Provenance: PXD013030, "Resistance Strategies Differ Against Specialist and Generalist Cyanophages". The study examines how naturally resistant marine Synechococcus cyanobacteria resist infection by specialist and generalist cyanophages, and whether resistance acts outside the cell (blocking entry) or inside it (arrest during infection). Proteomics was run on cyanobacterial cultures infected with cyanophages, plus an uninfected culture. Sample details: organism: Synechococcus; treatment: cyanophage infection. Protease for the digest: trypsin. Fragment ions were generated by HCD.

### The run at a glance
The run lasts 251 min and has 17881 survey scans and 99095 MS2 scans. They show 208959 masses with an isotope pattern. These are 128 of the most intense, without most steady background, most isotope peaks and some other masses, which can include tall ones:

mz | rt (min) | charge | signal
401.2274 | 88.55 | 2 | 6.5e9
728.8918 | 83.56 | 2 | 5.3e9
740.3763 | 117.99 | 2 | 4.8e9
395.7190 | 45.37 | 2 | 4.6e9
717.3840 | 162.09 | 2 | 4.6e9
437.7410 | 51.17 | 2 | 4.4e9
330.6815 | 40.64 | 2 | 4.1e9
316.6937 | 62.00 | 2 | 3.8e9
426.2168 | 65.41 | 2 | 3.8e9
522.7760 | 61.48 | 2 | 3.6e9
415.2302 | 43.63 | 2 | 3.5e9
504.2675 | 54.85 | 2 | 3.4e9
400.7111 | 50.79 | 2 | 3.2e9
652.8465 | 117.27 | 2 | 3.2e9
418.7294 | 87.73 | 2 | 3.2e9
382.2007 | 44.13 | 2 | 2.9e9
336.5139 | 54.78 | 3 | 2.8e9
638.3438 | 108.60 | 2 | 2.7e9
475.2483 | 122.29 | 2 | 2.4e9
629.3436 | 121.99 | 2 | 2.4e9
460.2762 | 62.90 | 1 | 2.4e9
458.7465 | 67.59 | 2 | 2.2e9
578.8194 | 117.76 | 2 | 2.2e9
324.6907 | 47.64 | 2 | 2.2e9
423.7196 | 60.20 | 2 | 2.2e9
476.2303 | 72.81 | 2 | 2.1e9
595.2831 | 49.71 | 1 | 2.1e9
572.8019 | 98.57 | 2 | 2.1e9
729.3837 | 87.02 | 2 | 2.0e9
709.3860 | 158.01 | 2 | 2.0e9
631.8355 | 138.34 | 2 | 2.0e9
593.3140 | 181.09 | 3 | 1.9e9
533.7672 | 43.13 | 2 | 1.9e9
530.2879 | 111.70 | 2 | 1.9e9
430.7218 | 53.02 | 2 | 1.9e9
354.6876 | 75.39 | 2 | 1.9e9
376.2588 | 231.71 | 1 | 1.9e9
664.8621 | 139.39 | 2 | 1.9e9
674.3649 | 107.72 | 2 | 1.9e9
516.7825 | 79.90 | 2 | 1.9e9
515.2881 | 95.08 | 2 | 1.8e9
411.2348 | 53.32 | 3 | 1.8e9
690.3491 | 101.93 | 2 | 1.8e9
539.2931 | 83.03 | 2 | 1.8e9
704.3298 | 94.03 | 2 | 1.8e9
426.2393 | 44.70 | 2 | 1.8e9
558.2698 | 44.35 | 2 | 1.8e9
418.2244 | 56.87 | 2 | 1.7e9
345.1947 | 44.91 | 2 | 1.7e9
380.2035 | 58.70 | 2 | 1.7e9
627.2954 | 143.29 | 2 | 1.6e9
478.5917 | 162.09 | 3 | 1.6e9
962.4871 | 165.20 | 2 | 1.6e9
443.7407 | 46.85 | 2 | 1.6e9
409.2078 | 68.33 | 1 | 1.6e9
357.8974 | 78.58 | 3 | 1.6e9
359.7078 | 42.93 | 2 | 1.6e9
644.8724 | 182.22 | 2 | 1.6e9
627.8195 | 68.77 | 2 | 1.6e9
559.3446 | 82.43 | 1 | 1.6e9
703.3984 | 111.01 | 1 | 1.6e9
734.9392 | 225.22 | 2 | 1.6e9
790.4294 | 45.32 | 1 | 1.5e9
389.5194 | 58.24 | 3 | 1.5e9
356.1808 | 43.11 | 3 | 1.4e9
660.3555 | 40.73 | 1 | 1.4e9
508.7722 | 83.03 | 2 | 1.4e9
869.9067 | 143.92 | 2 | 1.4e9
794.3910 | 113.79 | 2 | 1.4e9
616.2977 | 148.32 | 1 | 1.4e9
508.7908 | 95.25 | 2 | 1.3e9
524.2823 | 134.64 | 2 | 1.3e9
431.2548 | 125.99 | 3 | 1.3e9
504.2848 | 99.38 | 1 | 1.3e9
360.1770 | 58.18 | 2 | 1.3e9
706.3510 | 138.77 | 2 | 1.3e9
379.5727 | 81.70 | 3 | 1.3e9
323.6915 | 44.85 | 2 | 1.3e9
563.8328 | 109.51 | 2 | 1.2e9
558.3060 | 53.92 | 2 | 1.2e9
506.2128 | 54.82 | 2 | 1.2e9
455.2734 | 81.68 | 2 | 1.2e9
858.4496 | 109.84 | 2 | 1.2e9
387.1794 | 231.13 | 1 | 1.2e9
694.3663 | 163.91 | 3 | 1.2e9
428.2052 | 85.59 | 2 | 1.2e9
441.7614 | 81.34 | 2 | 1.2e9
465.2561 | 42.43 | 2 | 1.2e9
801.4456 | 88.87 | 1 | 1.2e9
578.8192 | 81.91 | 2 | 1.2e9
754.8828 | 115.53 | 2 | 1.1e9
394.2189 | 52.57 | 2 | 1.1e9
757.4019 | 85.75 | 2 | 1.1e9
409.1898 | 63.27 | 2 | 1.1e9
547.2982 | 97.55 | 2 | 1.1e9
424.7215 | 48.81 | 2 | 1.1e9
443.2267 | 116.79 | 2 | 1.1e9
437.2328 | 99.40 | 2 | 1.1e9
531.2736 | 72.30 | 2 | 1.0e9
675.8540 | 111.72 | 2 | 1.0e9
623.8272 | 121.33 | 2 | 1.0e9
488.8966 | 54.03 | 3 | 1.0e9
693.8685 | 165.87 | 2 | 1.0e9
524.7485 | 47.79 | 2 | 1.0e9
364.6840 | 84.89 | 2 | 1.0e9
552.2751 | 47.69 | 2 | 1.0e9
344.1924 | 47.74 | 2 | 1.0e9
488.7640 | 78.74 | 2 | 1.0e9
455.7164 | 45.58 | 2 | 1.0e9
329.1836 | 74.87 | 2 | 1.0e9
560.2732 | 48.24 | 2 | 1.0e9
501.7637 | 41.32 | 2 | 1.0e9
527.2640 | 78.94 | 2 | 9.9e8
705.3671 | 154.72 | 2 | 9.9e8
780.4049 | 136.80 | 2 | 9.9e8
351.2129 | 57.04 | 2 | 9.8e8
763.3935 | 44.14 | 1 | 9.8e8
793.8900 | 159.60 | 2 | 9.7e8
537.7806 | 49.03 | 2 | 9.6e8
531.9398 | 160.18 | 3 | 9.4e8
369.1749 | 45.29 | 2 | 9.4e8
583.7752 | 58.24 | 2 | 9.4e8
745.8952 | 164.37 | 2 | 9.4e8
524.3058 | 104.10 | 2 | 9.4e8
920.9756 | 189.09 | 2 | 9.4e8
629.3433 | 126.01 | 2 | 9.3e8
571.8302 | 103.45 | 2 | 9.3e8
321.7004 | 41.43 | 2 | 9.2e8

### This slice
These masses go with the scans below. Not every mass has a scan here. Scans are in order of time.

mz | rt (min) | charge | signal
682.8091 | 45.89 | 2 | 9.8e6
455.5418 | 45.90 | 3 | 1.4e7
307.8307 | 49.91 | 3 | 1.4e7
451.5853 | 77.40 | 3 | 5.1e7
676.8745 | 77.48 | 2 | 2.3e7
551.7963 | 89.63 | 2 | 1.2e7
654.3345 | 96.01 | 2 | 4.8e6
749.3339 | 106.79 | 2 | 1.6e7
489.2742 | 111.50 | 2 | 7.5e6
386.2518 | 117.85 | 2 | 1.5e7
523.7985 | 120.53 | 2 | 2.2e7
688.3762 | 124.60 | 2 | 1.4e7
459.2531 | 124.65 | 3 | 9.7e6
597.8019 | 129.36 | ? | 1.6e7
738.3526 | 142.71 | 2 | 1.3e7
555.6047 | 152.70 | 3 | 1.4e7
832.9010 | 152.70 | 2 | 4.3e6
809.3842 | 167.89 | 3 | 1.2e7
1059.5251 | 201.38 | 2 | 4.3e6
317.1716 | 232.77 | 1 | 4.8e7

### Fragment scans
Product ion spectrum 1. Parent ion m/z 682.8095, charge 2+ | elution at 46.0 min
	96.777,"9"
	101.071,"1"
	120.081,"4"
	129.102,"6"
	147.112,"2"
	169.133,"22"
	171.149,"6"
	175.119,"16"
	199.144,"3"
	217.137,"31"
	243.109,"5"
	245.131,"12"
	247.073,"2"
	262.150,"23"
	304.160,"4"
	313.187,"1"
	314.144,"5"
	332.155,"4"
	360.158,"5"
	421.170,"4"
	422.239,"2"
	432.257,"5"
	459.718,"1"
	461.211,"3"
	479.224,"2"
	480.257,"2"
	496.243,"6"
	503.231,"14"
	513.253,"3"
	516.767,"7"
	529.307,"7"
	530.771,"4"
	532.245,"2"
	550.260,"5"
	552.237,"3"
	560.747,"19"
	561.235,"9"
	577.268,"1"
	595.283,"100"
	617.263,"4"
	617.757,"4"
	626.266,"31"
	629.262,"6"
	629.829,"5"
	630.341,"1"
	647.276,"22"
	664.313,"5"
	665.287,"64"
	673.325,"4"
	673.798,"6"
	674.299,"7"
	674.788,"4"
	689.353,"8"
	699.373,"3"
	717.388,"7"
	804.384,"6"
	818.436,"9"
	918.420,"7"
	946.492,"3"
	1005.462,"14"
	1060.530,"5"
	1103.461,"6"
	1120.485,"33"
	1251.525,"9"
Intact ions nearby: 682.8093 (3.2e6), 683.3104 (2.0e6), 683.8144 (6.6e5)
Peak identities: y1 +R (175.119), y2 +E (304.160), y3 +K (432.257), y5 +QE (689.353), y6 +D (804.384), y7 +N (918.420), y7 2+ (459.718), y8 +S (1005.462), y8 2+ (503.231), y9 +D (1120.485), y9 2+ (560.747), y10 +M (1251.525), y10 2+ (626.266), b2 +IM (245.131), b3 +D (360.158), b5 +SN (561.235), y9-NH3 (1103.461), y9-NH3 2+ (552.237), y10-H2O 2+ (617.263), y10-NH3 2+ (617.757), a2 (217.137), precursor-H2O 2+ (673.798), precursor-NH3 2+ (674.299), internal MD (247.073), Imm-Q (101.071)
First choice: IMDSNDQEKER
Estimated probability: 99%

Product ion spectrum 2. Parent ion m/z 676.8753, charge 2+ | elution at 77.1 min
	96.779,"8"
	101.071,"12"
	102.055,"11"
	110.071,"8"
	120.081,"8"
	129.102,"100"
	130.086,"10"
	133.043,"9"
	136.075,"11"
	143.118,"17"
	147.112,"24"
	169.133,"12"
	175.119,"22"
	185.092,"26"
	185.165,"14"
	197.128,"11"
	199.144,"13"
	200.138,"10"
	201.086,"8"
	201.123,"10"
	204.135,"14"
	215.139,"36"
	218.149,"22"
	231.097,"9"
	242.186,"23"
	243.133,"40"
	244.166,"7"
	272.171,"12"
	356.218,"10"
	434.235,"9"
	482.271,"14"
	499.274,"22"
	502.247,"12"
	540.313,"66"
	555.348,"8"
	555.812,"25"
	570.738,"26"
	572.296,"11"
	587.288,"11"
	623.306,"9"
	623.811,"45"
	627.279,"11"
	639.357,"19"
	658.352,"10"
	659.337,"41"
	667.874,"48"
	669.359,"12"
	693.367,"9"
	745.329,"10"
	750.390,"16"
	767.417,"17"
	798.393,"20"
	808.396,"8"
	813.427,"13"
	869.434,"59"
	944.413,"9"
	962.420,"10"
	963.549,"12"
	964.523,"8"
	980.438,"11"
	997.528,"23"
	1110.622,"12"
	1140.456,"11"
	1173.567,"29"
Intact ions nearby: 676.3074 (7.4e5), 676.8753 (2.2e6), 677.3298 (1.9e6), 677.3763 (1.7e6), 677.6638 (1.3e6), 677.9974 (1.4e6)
Peak identities: y1 +K (147.112), y2 +A (218.149), y5 +PPQ (540.313), y6 +E (669.359), y7 +E (798.393), y8 +A (869.434), y9 +K (997.528), y9 2+ (499.274), y10 +L (1110.622), y10 2+ (555.812), b2 +EI (243.133), b3 +L (356.218), b5 +KA (555.348), b7 +EE (813.427), y1-H2O (129.102), y1-NH3 (130.086), y2-H2O (200.138), y2-NH3 (201.123), a1 (102.055), a2 (215.139), precursor-H2O 2+ (667.874), Imm-Q (101.071)
First choice: EILKAEEPPQAK
Estimated probability: 99%

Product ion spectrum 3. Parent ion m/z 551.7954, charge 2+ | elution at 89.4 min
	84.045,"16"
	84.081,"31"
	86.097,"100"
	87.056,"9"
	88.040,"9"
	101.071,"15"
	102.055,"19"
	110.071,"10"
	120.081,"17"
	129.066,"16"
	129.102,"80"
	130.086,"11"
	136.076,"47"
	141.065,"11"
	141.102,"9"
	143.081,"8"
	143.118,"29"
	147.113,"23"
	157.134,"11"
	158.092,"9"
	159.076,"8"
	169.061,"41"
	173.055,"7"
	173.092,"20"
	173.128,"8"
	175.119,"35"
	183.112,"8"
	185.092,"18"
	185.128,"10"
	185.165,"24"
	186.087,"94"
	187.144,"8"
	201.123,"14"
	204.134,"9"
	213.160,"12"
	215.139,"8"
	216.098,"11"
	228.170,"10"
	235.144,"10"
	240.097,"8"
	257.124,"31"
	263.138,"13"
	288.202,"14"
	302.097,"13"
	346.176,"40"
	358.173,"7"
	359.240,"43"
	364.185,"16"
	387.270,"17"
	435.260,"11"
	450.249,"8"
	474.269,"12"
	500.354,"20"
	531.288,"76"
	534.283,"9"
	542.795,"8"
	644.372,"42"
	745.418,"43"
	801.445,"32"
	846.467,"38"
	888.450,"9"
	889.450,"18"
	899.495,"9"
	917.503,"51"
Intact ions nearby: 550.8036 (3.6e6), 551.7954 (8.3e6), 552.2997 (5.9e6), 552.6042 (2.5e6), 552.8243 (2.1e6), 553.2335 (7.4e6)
Peak identities: y1 +R (175.119), y2 +L (288.202), y3 +A (359.240), y4 +N[+0.9840] (474.269), y5 +G (531.288), y6 +L (644.372), y7 +T (745.418), y8 +T (846.467), y9 +A (917.503), b2 +GQ (186.087), b3 +A (257.124), b4 +T (358.173), y9-H2O (899.495), y9-H2O 2+ (450.249), b2-NH3 (169.061), b3-NH3 (240.097), a2 (158.092), precursor-H2O 2+ (542.795), internal AL-CO (157.134), internal GN[+0.9840] (173.055), internal AT (173.092), internal AL (185.128), internal TL-CO (187.144), internal TL (215.139), Imm-Q-NH3 (84.045), Imm-L/I (86.097), Imm-Q (101.071)
First choice: GQATTLGN[+0.9840]ALR
Estimated probability: 99%

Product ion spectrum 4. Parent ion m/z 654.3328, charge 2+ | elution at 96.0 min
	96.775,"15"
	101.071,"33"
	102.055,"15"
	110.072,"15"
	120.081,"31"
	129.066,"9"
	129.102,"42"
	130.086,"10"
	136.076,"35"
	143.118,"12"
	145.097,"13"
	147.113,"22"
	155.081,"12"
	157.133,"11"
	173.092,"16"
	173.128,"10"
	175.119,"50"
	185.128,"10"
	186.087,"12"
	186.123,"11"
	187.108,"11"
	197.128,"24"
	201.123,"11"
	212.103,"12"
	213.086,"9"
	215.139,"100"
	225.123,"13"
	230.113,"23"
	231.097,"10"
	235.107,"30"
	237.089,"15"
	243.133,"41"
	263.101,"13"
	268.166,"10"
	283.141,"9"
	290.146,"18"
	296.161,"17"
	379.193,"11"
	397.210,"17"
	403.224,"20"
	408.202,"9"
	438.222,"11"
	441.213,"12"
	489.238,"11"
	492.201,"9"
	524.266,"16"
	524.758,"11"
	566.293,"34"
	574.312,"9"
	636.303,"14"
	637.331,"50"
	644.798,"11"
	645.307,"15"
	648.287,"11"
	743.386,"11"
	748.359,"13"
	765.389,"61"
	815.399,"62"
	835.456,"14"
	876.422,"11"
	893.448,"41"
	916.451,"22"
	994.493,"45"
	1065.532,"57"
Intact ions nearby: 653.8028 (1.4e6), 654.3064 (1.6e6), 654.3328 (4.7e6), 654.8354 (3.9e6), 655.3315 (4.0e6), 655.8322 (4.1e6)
Peak identities: y1 +R (175.119), y2 +D (290.146), y4 +YI (566.293), y5 +A (637.331), y6 +Q (765.389), y7 +Q (893.448), y8 +T (994.493), y9 +A (1065.532), b2 +EI (243.133), y6-NH3 (748.359), y7-NH3 (876.422), y7-H2O 2+ (438.222), y8-NH3 2+ (489.238), y9-H2O 2+ (524.266), y9-NH3 2+ (524.758), b2-H2O (225.123), b3-H2O (296.161), b4-H2O (397.210), a1 (102.055), a2 (215.139), internal AT-CO (145.097), internal AT-H2O (155.081), internal IA-CO (157.133), internal AT (173.092), internal IA (185.128), internal TQ-H2O (212.103), internal TQ (230.113), internal AY (235.107), Imm-Q (101.071), Imm-Y (136.076)
First choice: EIATQQAYIDR
Estimated probability: 99%

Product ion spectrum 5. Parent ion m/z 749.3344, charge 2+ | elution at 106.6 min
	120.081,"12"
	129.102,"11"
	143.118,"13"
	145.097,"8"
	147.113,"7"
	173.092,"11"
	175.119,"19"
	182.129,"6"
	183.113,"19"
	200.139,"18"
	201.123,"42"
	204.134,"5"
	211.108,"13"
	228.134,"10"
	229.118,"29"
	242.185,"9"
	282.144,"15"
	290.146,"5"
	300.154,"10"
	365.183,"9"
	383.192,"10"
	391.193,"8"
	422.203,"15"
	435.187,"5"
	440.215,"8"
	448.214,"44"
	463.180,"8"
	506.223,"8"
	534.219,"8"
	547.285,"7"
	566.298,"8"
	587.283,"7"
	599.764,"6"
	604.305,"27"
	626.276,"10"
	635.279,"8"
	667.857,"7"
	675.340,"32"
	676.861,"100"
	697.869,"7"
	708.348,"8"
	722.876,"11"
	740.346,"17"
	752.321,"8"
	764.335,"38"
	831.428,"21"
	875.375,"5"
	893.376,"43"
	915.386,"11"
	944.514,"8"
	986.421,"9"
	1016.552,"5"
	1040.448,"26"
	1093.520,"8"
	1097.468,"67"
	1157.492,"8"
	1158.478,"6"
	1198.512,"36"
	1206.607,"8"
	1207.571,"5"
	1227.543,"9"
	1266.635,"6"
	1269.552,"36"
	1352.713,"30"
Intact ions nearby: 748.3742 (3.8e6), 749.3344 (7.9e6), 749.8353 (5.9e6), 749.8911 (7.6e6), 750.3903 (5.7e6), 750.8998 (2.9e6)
Peak identities: y1 +R (175.119), y2 +D (290.146), y3 +T (391.193), y4 +G (448.214), y5 +V (547.285), y6 +G (604.305), y7 +C[+57.0215] (764.335), y8 +E (893.376), y9 +F (1040.448), y10 +G (1097.468), y11 +T (1198.512), y11 2+ (599.764), y12 +A (1269.552), y12 2+ (635.279), b2 +EV (229.118), b3 +A (300.154), y8-H2O (875.375), y12-H2O 2+ (626.276), b2-H2O (211.108), b3-H2O (282.144), b4-H2O (383.192), b5-H2O (440.215), b6-H2O (587.283), a2 (201.123), internal AT-CO (145.097), internal AT (173.092), internal TGFE (435.187), Imm-F (120.081)
First choice: EVATGFEC[+57.0215]GVGTDR
Estimated probability: 99%
Apparently also in the isolation window: QVLGNAYVM[+15.9949]DSER, charge 2, m/z 749.35; its peaks: b2 (228.134), y4 (506.223), y6 (752.321), y7 (915.386), y8 (986.421), y10 (1157.492)

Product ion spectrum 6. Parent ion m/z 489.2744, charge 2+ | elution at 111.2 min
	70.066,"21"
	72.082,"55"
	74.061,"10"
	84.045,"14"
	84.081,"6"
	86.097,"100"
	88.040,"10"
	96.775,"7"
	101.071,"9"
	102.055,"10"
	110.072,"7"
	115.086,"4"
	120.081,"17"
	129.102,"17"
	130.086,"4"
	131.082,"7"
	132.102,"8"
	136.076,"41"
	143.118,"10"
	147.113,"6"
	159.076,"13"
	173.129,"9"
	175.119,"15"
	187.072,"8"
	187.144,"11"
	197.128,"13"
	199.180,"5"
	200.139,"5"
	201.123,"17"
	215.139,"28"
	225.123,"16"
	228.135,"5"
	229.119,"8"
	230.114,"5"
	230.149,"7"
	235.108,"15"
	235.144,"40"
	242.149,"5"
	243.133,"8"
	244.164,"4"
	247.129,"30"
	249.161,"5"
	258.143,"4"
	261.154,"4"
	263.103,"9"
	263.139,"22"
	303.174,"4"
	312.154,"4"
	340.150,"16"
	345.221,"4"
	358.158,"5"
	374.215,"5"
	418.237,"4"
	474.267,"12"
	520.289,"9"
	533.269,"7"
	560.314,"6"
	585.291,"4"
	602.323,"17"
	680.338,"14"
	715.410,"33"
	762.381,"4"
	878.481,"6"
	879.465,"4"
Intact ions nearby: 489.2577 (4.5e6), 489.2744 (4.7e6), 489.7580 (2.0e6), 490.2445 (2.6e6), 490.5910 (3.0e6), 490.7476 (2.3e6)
Peak identities: y1 +R (175.119), y3 +IG (345.221), y4 +E (474.267), y5 +Q (602.323), y6 +L (715.410), y7 +Y (878.481), b2 +VY (263.139), a2 (235.144), internal EI-CO (215.139), internal EI-H2O (225.123), internal LQ (242.149), internal EI (243.133), Imm-V (72.082), Imm-E-H2O (84.045), Imm-L/I (86.097), Imm-Q (101.071), Imm-E (102.055), Imm-Y (136.076)
First choice: VYLQEIGR
Estimated probability: 99%

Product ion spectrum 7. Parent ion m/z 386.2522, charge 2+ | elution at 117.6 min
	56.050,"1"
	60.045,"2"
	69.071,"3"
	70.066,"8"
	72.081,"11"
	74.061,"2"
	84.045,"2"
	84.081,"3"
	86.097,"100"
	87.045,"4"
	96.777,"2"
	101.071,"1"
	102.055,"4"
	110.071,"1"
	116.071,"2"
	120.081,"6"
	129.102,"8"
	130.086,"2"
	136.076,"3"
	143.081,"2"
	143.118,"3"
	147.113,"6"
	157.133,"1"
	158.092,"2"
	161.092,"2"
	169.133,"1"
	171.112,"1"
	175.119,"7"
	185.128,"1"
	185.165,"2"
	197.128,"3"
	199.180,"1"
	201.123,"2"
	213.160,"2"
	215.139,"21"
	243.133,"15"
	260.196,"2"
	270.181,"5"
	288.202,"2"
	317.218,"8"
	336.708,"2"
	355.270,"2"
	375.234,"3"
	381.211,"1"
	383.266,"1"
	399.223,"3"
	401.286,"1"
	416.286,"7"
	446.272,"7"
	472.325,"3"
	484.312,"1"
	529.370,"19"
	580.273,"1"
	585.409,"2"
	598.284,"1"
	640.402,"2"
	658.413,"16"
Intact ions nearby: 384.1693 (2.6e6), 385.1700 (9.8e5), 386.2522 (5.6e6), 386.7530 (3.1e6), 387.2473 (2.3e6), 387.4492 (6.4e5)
Peak identities: y1 +K (147.113), y2 +I (260.196), y3 +G (317.218), y4 +V (416.286), y5 +I (529.370), y6 +E (658.413), b2 +IE (243.133), y1-H2O (129.102), y1-NH3 (130.086), y6-H2O (640.402), a2 (215.139), internal GI-CO (143.118), internal GI (171.112), internal IV-CO (185.165), internal IV (213.160), internal IVG (270.181), internal IVGI (383.266), internal EIVG (399.223), Imm-V (72.081), Imm-E-H2O (84.045), Imm-K-NH3 (84.081), Imm-L/I (86.097), Imm-E (102.055)
First choice: IEIVGIK
Estimated probability: 99%

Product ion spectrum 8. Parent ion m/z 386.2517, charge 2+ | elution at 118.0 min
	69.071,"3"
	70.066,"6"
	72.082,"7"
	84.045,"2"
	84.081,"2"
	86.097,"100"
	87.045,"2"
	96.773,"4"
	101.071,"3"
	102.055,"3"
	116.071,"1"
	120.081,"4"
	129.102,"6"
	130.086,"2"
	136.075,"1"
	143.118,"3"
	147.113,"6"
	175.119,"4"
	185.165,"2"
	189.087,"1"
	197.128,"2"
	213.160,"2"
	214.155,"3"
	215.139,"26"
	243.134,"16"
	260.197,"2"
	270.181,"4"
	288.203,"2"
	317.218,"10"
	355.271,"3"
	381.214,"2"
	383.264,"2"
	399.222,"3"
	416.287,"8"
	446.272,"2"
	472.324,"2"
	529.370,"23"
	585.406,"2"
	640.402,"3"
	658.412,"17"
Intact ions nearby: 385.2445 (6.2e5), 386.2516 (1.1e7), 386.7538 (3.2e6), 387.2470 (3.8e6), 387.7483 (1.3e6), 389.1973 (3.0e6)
Same precursor as scan 7 and at about the same time. Recurring here: scan 7's b2, y1, y2, y3, y4, y5 and y6.
Peak identities: y1 +K (147.113), y2 +I (260.197), y3 +G (317.218), y4 +V (416.287), y5 +I (529.370), y6 +E (658.412), b2 +IE (243.134), y1-H2O (129.102), y1-NH3 (130.086), y6-H2O (640.402), a2 (215.139), internal IV-CO (185.165), internal IV (213.160), internal IVG (270.181), internal IVGI (383.264), internal EIVG (399.222), Imm-V (72.082), Imm-E-H2O (84.045), Imm-K-NH3 (84.081), Imm-L/I (86.097), Imm-E (102.055)
First choice: IEIVGIK
Estimated probability: 99%

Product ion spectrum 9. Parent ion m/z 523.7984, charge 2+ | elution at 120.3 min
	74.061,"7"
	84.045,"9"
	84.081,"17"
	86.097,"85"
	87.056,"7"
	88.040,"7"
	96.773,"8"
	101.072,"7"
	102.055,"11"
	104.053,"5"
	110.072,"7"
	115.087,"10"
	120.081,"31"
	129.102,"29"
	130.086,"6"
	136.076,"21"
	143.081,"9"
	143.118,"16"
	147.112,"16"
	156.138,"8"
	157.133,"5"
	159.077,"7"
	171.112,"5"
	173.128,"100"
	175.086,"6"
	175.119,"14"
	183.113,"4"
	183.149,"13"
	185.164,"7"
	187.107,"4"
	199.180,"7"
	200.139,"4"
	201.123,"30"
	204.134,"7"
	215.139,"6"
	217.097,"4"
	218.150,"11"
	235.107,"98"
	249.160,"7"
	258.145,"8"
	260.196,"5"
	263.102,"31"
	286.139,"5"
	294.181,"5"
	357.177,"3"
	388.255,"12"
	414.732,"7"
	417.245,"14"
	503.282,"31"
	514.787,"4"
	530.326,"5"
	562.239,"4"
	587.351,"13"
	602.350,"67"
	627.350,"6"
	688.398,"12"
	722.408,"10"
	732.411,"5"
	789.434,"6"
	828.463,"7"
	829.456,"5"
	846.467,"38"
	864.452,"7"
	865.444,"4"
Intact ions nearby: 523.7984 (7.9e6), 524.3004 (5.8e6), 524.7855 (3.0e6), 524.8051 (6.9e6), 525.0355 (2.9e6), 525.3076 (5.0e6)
Peak identities: y1 +K (147.112), y2 +G (204.134), y5 +GGV (417.245), y6 +I (530.326), y7 +G (587.351), y7 2+ (294.181), y8 +T (688.398), y10 +GT (846.467), b2 +SL (201.123), b3 +G (258.145), y1-H2O (129.102), y1-NH3 (130.086), y2-NH3 (187.107), y10-H2O (828.463), y10-H2O 2+ (414.732), b2-H2O (183.113), a2 (173.128), precursor-H2O 2+ (514.787), Imm-T (74.061), Imm-K-NH3 (84.081), Imm-L/I (86.097)
First choice: SLGTTGIGGVGK
Estimated probability: 99%

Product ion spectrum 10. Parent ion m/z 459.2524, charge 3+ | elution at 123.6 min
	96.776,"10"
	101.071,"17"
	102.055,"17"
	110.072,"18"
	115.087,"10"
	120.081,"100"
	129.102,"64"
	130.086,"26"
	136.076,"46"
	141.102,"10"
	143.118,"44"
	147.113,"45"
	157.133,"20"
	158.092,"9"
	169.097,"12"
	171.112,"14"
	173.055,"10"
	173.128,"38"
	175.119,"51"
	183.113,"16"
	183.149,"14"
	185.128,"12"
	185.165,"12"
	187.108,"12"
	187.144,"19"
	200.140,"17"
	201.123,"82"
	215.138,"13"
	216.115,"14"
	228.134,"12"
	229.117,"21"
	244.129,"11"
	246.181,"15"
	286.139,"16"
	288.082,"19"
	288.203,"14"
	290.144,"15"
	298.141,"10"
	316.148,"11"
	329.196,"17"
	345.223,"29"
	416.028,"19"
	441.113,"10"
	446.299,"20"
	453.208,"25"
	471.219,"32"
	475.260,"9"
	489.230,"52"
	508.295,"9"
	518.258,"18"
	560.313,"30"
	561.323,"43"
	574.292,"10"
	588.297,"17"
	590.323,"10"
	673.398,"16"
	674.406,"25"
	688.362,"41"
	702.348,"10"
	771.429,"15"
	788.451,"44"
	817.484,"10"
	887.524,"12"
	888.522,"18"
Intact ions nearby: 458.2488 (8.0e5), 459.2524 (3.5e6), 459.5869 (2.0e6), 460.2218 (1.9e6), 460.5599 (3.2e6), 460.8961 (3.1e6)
Peak identities: y1 +K (147.113), y2 +V (246.181), y4 +SL (446.299), y5 +D (561.323), y6 +L (674.406), y7 +N (788.451), y8 +V (887.524), b2 +KD (244.129), b5 +GST (489.230), b6 +V (588.297), b7 +N (702.348), y1-H2O (129.102), y1-NH3 (130.086), y4-NH3 2+ (215.138), y6-NH3 2+ (329.196), y7-NH3 (771.429), b5-H2O (471.219), b6-NH3 2+ (286.139), internal LDS-H2O (298.141), internal LDS (316.148)
First choice: KDGSTVNLDSLVK
Estimated probability: 99%

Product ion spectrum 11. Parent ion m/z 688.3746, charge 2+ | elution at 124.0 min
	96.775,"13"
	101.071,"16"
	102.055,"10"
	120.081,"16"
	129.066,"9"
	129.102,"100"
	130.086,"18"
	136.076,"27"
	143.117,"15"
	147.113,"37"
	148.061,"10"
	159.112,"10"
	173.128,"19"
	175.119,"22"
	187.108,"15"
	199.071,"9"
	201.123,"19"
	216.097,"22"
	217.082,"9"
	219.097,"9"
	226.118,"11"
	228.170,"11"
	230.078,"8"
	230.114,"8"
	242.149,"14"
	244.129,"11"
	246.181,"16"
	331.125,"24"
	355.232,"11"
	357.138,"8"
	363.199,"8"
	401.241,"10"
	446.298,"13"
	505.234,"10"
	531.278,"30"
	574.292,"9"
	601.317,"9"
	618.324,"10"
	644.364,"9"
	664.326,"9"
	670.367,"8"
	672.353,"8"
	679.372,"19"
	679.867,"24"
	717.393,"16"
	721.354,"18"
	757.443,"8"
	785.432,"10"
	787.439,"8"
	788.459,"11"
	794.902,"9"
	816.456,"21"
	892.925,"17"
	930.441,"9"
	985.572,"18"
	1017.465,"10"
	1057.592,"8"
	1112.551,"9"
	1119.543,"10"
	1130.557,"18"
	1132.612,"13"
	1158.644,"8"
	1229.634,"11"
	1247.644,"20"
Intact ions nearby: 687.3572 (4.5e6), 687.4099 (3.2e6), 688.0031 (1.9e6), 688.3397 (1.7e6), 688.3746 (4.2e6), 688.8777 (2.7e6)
The same neutral mass as scan 10, at another charge and at about the same time. Shared peaks include scan 10's b2, y1, y2, y4 and y7.
Peak identities: y1 +K (147.113), y2 +V (246.181), y4 +SL (446.298), y7 +NLD (788.459), y11 (1132.612), y12 +D (1247.644), b2 +KD (244.129), b9 (930.441), b10 +S (1017.465), b11 +L (1130.557), b12 +V (1229.634), y1-H2O (129.102), y1-NH3 (130.086), y2-H2O (228.170), y10-H2O (1057.592), b2-H2O (226.118), b11-H2O (1112.551), precursor-H2O 2+ (679.372), precursor-NH3 2+ (679.867)
First choice: KDGSTVNLDSLVK
Estimated probability: 99%

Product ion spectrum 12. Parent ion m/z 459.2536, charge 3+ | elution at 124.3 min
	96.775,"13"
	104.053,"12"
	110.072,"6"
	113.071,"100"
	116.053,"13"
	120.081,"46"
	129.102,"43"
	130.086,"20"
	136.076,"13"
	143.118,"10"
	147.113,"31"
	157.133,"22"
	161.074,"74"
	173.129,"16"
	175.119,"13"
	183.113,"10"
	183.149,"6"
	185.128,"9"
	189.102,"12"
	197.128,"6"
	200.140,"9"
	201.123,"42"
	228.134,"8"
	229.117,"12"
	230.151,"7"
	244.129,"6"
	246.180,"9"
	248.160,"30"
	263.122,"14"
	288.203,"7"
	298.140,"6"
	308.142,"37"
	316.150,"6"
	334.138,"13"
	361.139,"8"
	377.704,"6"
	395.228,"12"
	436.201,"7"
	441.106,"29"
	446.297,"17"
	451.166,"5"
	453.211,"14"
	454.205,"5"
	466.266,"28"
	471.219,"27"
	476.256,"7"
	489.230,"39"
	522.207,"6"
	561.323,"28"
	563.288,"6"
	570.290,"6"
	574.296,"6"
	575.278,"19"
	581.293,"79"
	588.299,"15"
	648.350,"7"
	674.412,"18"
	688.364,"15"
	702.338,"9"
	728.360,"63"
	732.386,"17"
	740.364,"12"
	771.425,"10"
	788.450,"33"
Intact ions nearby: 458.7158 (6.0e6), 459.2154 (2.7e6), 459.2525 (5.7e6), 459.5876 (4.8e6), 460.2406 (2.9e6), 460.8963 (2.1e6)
The same precursor as scan 10. Shared peaks include scan 10's b6, b7, y1, y2, y4, y5, y6 and y7.
Peak identities: y1 +K (147.113), y2 +V (246.180), y4 +SL (446.297), y5 +D (561.323), y6 +L (674.412), y7 +N (788.450), b2 +KD (244.129), b5 +GST (489.230), b6 +V (588.299), b7 +N (702.338), y1-H2O (129.102), y1-NH3 (130.086), y7-NH3 (771.425), b5-H2O (471.219), b6-H2O (570.290), internal LDS-H2O (298.140), internal LDS (316.150)
First choice: KDGSTVNLDSLVK
Estimated probability: 99%

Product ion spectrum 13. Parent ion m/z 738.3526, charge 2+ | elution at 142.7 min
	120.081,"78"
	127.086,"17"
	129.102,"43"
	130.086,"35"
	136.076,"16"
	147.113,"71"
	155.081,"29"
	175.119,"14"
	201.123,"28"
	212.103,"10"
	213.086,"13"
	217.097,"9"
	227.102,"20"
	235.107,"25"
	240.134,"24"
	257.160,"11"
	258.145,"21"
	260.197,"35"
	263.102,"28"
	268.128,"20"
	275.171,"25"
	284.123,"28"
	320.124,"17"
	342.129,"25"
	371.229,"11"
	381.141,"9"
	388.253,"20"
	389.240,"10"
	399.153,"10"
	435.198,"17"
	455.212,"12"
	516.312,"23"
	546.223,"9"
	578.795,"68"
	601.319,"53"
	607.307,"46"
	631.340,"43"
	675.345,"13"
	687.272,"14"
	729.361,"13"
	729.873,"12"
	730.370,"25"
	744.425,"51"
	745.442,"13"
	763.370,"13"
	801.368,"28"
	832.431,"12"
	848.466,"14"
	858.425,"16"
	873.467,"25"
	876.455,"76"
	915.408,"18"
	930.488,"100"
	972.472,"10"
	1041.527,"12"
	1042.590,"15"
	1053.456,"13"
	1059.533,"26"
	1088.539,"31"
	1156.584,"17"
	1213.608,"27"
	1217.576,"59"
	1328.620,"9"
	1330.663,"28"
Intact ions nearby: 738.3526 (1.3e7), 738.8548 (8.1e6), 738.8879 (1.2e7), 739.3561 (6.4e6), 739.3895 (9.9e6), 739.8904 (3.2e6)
Peak identities: y1 +K (147.113), y2 +Q (275.171), y3 +L (388.253), y4 +Q (516.312), y5 +D (631.340), y6 +L (744.425), y7 +E (873.467), y8 +G (930.488), y9 +E (1059.533), y10 +P (1156.584), y10 2+ (578.795), y11 +G (1213.608), y11 2+ (607.307), y12 +D (1328.620), b2 +FD (263.102), b3 +G (320.124), b5 +PE (546.223), y1-H2O (129.102), y1-NH3 (130.086), y2-H2O (257.160), y2-NH3 (258.145), y3-NH3 (371.229), y9-H2O (1041.527), a2 (235.107), internal GP-CO (127.086), internal GP (155.081), internal PE (227.102), internal GPE (284.123), internal DGPE (399.153), Imm-F (120.081)
First choice: FDGPEGELDQLQK
Estimated probability: 99%
Apparently also in the isolation window: RYDLNTLPDELK, charge 2, m/z 738.89; its peaks: y2 (260.197), y3 (389.240), b3 (435.198), y5 (601.319), b6 (763.370), b7 (876.455), b9 (1088.539), b10 (1217.576), b11 (1330.663)

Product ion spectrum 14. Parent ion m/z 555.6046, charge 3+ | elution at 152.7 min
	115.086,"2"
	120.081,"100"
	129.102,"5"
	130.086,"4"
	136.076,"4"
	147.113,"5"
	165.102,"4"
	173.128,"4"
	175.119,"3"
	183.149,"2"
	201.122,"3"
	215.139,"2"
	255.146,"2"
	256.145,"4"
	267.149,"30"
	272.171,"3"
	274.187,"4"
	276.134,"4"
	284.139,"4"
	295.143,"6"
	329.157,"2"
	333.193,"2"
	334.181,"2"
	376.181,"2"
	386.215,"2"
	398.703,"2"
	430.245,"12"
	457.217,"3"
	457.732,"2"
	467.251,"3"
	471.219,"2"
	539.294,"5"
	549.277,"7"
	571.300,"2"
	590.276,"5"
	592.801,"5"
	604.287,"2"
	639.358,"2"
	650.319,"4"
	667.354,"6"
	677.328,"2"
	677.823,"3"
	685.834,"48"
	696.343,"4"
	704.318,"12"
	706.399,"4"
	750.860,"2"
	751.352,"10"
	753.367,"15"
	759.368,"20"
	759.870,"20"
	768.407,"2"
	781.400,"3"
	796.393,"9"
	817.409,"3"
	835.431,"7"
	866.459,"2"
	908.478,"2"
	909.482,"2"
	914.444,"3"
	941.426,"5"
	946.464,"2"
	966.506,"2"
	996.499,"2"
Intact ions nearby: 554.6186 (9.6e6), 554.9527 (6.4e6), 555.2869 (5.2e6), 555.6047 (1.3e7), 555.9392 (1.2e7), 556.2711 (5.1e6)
Peak identities: y1 +K (147.113), y2 +W (333.193), y3 +P (430.245), y4 +C[+57.0215] (590.276), y5 +N (704.318), y6 +L (817.409), y7 +P (914.444), y7 2+ (457.732), y9 2+ +RN (592.801), y10 2+ +D (650.319), y11 2+ +A (685.834), y12 2+ +F (759.368), b2 +FF (295.143), b6 (751.352), b6 2+ (376.181), y1-H2O (129.102), y1-NH3 (130.086), y11-NH3 2+ (677.328), a2 (267.149), internal PW-CO (256.145), internal PW (284.139), internal ADRN (457.217), Imm-F (120.081), y12 2+ iso1 (759.870)
First choice: FFADRNPLNC[+57.0215]PWK
Estimated probability: 99%

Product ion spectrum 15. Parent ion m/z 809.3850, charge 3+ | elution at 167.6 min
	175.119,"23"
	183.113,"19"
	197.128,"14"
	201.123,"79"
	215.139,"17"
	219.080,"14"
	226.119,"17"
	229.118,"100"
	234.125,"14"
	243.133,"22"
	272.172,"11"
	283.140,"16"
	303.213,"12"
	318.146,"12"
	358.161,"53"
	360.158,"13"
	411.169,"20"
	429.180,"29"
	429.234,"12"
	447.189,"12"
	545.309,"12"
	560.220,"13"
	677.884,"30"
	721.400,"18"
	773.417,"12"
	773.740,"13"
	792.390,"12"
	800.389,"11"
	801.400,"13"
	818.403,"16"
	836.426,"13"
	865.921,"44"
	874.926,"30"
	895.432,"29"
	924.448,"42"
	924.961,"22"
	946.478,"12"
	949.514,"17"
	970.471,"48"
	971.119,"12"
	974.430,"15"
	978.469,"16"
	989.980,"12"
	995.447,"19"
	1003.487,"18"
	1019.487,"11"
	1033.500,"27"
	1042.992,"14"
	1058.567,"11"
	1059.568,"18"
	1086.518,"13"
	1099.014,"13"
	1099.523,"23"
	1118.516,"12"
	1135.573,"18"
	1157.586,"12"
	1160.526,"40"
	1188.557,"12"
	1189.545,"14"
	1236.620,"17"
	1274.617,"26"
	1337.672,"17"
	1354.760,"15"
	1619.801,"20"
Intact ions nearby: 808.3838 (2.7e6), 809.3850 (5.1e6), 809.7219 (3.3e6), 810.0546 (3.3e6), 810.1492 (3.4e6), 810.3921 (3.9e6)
Peak identities: y1 +R (175.119), y2 +K (303.213), y6 (721.400), y7 +D (836.426), y8 +L (949.514), y10 +GE (1135.573), y11 +T (1236.620), y12 +T (1337.672), y15 +PGQ (1619.801), y16 2+ +E (874.926), y18 2+ +MV (989.980), y19 2+ +S (1033.500), y20 2+ +M (1099.014), b2 +EV (229.118), b3 +M (360.158), b4 +S (447.189), y15-H2O 2+ (801.400), y16-H2O 2+ (865.921), b4-H2O (429.180), b5-H2O (560.220), a2 (201.123), internal EL-CO (215.139), internal MS (219.080), internal EL (243.133), internal PGQ (283.140), internal VMS (318.146), internal ELD (358.161), y20 2+ iso1 (1099.523)
First choice: EVMSMVEPGQTTGELDAFAEKR via the M+1 peak
Estimated probability: 99%

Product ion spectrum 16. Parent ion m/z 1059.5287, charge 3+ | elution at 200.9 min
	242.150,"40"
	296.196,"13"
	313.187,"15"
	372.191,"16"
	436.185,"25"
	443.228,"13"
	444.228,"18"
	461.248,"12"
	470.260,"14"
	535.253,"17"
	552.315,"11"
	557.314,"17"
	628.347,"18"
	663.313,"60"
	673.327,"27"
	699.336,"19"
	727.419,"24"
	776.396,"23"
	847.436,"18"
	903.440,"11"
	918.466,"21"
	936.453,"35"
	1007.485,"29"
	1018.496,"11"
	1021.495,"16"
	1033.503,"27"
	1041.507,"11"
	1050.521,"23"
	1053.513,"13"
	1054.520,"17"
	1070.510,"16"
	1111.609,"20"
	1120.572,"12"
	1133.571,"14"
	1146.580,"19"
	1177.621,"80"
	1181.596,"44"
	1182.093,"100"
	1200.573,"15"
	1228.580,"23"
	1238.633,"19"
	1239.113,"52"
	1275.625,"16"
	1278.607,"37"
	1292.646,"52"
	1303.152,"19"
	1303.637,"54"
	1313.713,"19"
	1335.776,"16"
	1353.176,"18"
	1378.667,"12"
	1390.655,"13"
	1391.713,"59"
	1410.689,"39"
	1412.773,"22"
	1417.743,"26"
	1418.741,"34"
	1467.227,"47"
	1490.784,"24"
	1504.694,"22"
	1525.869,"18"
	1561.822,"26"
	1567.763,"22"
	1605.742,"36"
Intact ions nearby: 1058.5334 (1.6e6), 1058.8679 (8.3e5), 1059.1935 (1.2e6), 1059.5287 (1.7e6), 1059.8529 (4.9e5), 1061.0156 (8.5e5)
Peak identities: y20 2+ (1054.520), y22 2+ +SA (1133.571), y23 2+ +P (1182.093), y24 2+ +N (1239.113), y25 2+ +E (1303.637), y26 2+ +V (1353.176), y27 2+ +D (1410.689), y28 2+ +L (1467.227), b2 +IQ (242.150), b4 +LD (470.260), b5-NH3 (552.315), b10-NH3 (1050.521)
First choice: IQLDVENPSASEGILEASGEAQ[+0.9840]RFPVGFGR via the M+2 peak
Estimated probability: 75%
Runners-up: IQLDVEN[+0.9840]PSASEGILEASGEAQRFPVGFGR via the M+2 peak (15%)

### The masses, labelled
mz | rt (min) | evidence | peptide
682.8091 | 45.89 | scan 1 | IMDSNDQEKER
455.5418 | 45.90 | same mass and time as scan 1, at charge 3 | IMDSNDQEKER
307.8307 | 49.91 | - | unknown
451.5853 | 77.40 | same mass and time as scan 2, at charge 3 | EILKAEEPPQAK
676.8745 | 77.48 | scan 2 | EILKAEEPPQAK
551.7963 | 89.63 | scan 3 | GQATTLGN[+0.9840]ALR
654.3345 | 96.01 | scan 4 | EIATQQAYIDR
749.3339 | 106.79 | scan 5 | EVATGFEC[+57.0215]GVGTDR
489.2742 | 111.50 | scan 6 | VYLQEIGR
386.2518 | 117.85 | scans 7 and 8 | IEIVGIK
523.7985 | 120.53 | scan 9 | SLGTTGIGGVGK
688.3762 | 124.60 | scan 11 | KDGSTVNLDSLVK
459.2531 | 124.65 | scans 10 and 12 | KDGSTVNLDSLVK
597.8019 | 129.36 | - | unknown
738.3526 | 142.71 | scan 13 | FDGPEGELDQLQK
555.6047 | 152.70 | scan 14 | FFADRNPLNC[+57.0215]PWK
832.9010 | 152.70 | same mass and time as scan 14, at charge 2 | FFADRNPLNC[+57.0215]PWK
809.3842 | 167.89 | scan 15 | EVMSMVEPGQTTGELDAFAEKR via the M+1 peak
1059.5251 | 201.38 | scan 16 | IQLDVENPSASEGILEASGEAQ[+0.9840]RFPVGFGR via the M+2 peak (uncertain)
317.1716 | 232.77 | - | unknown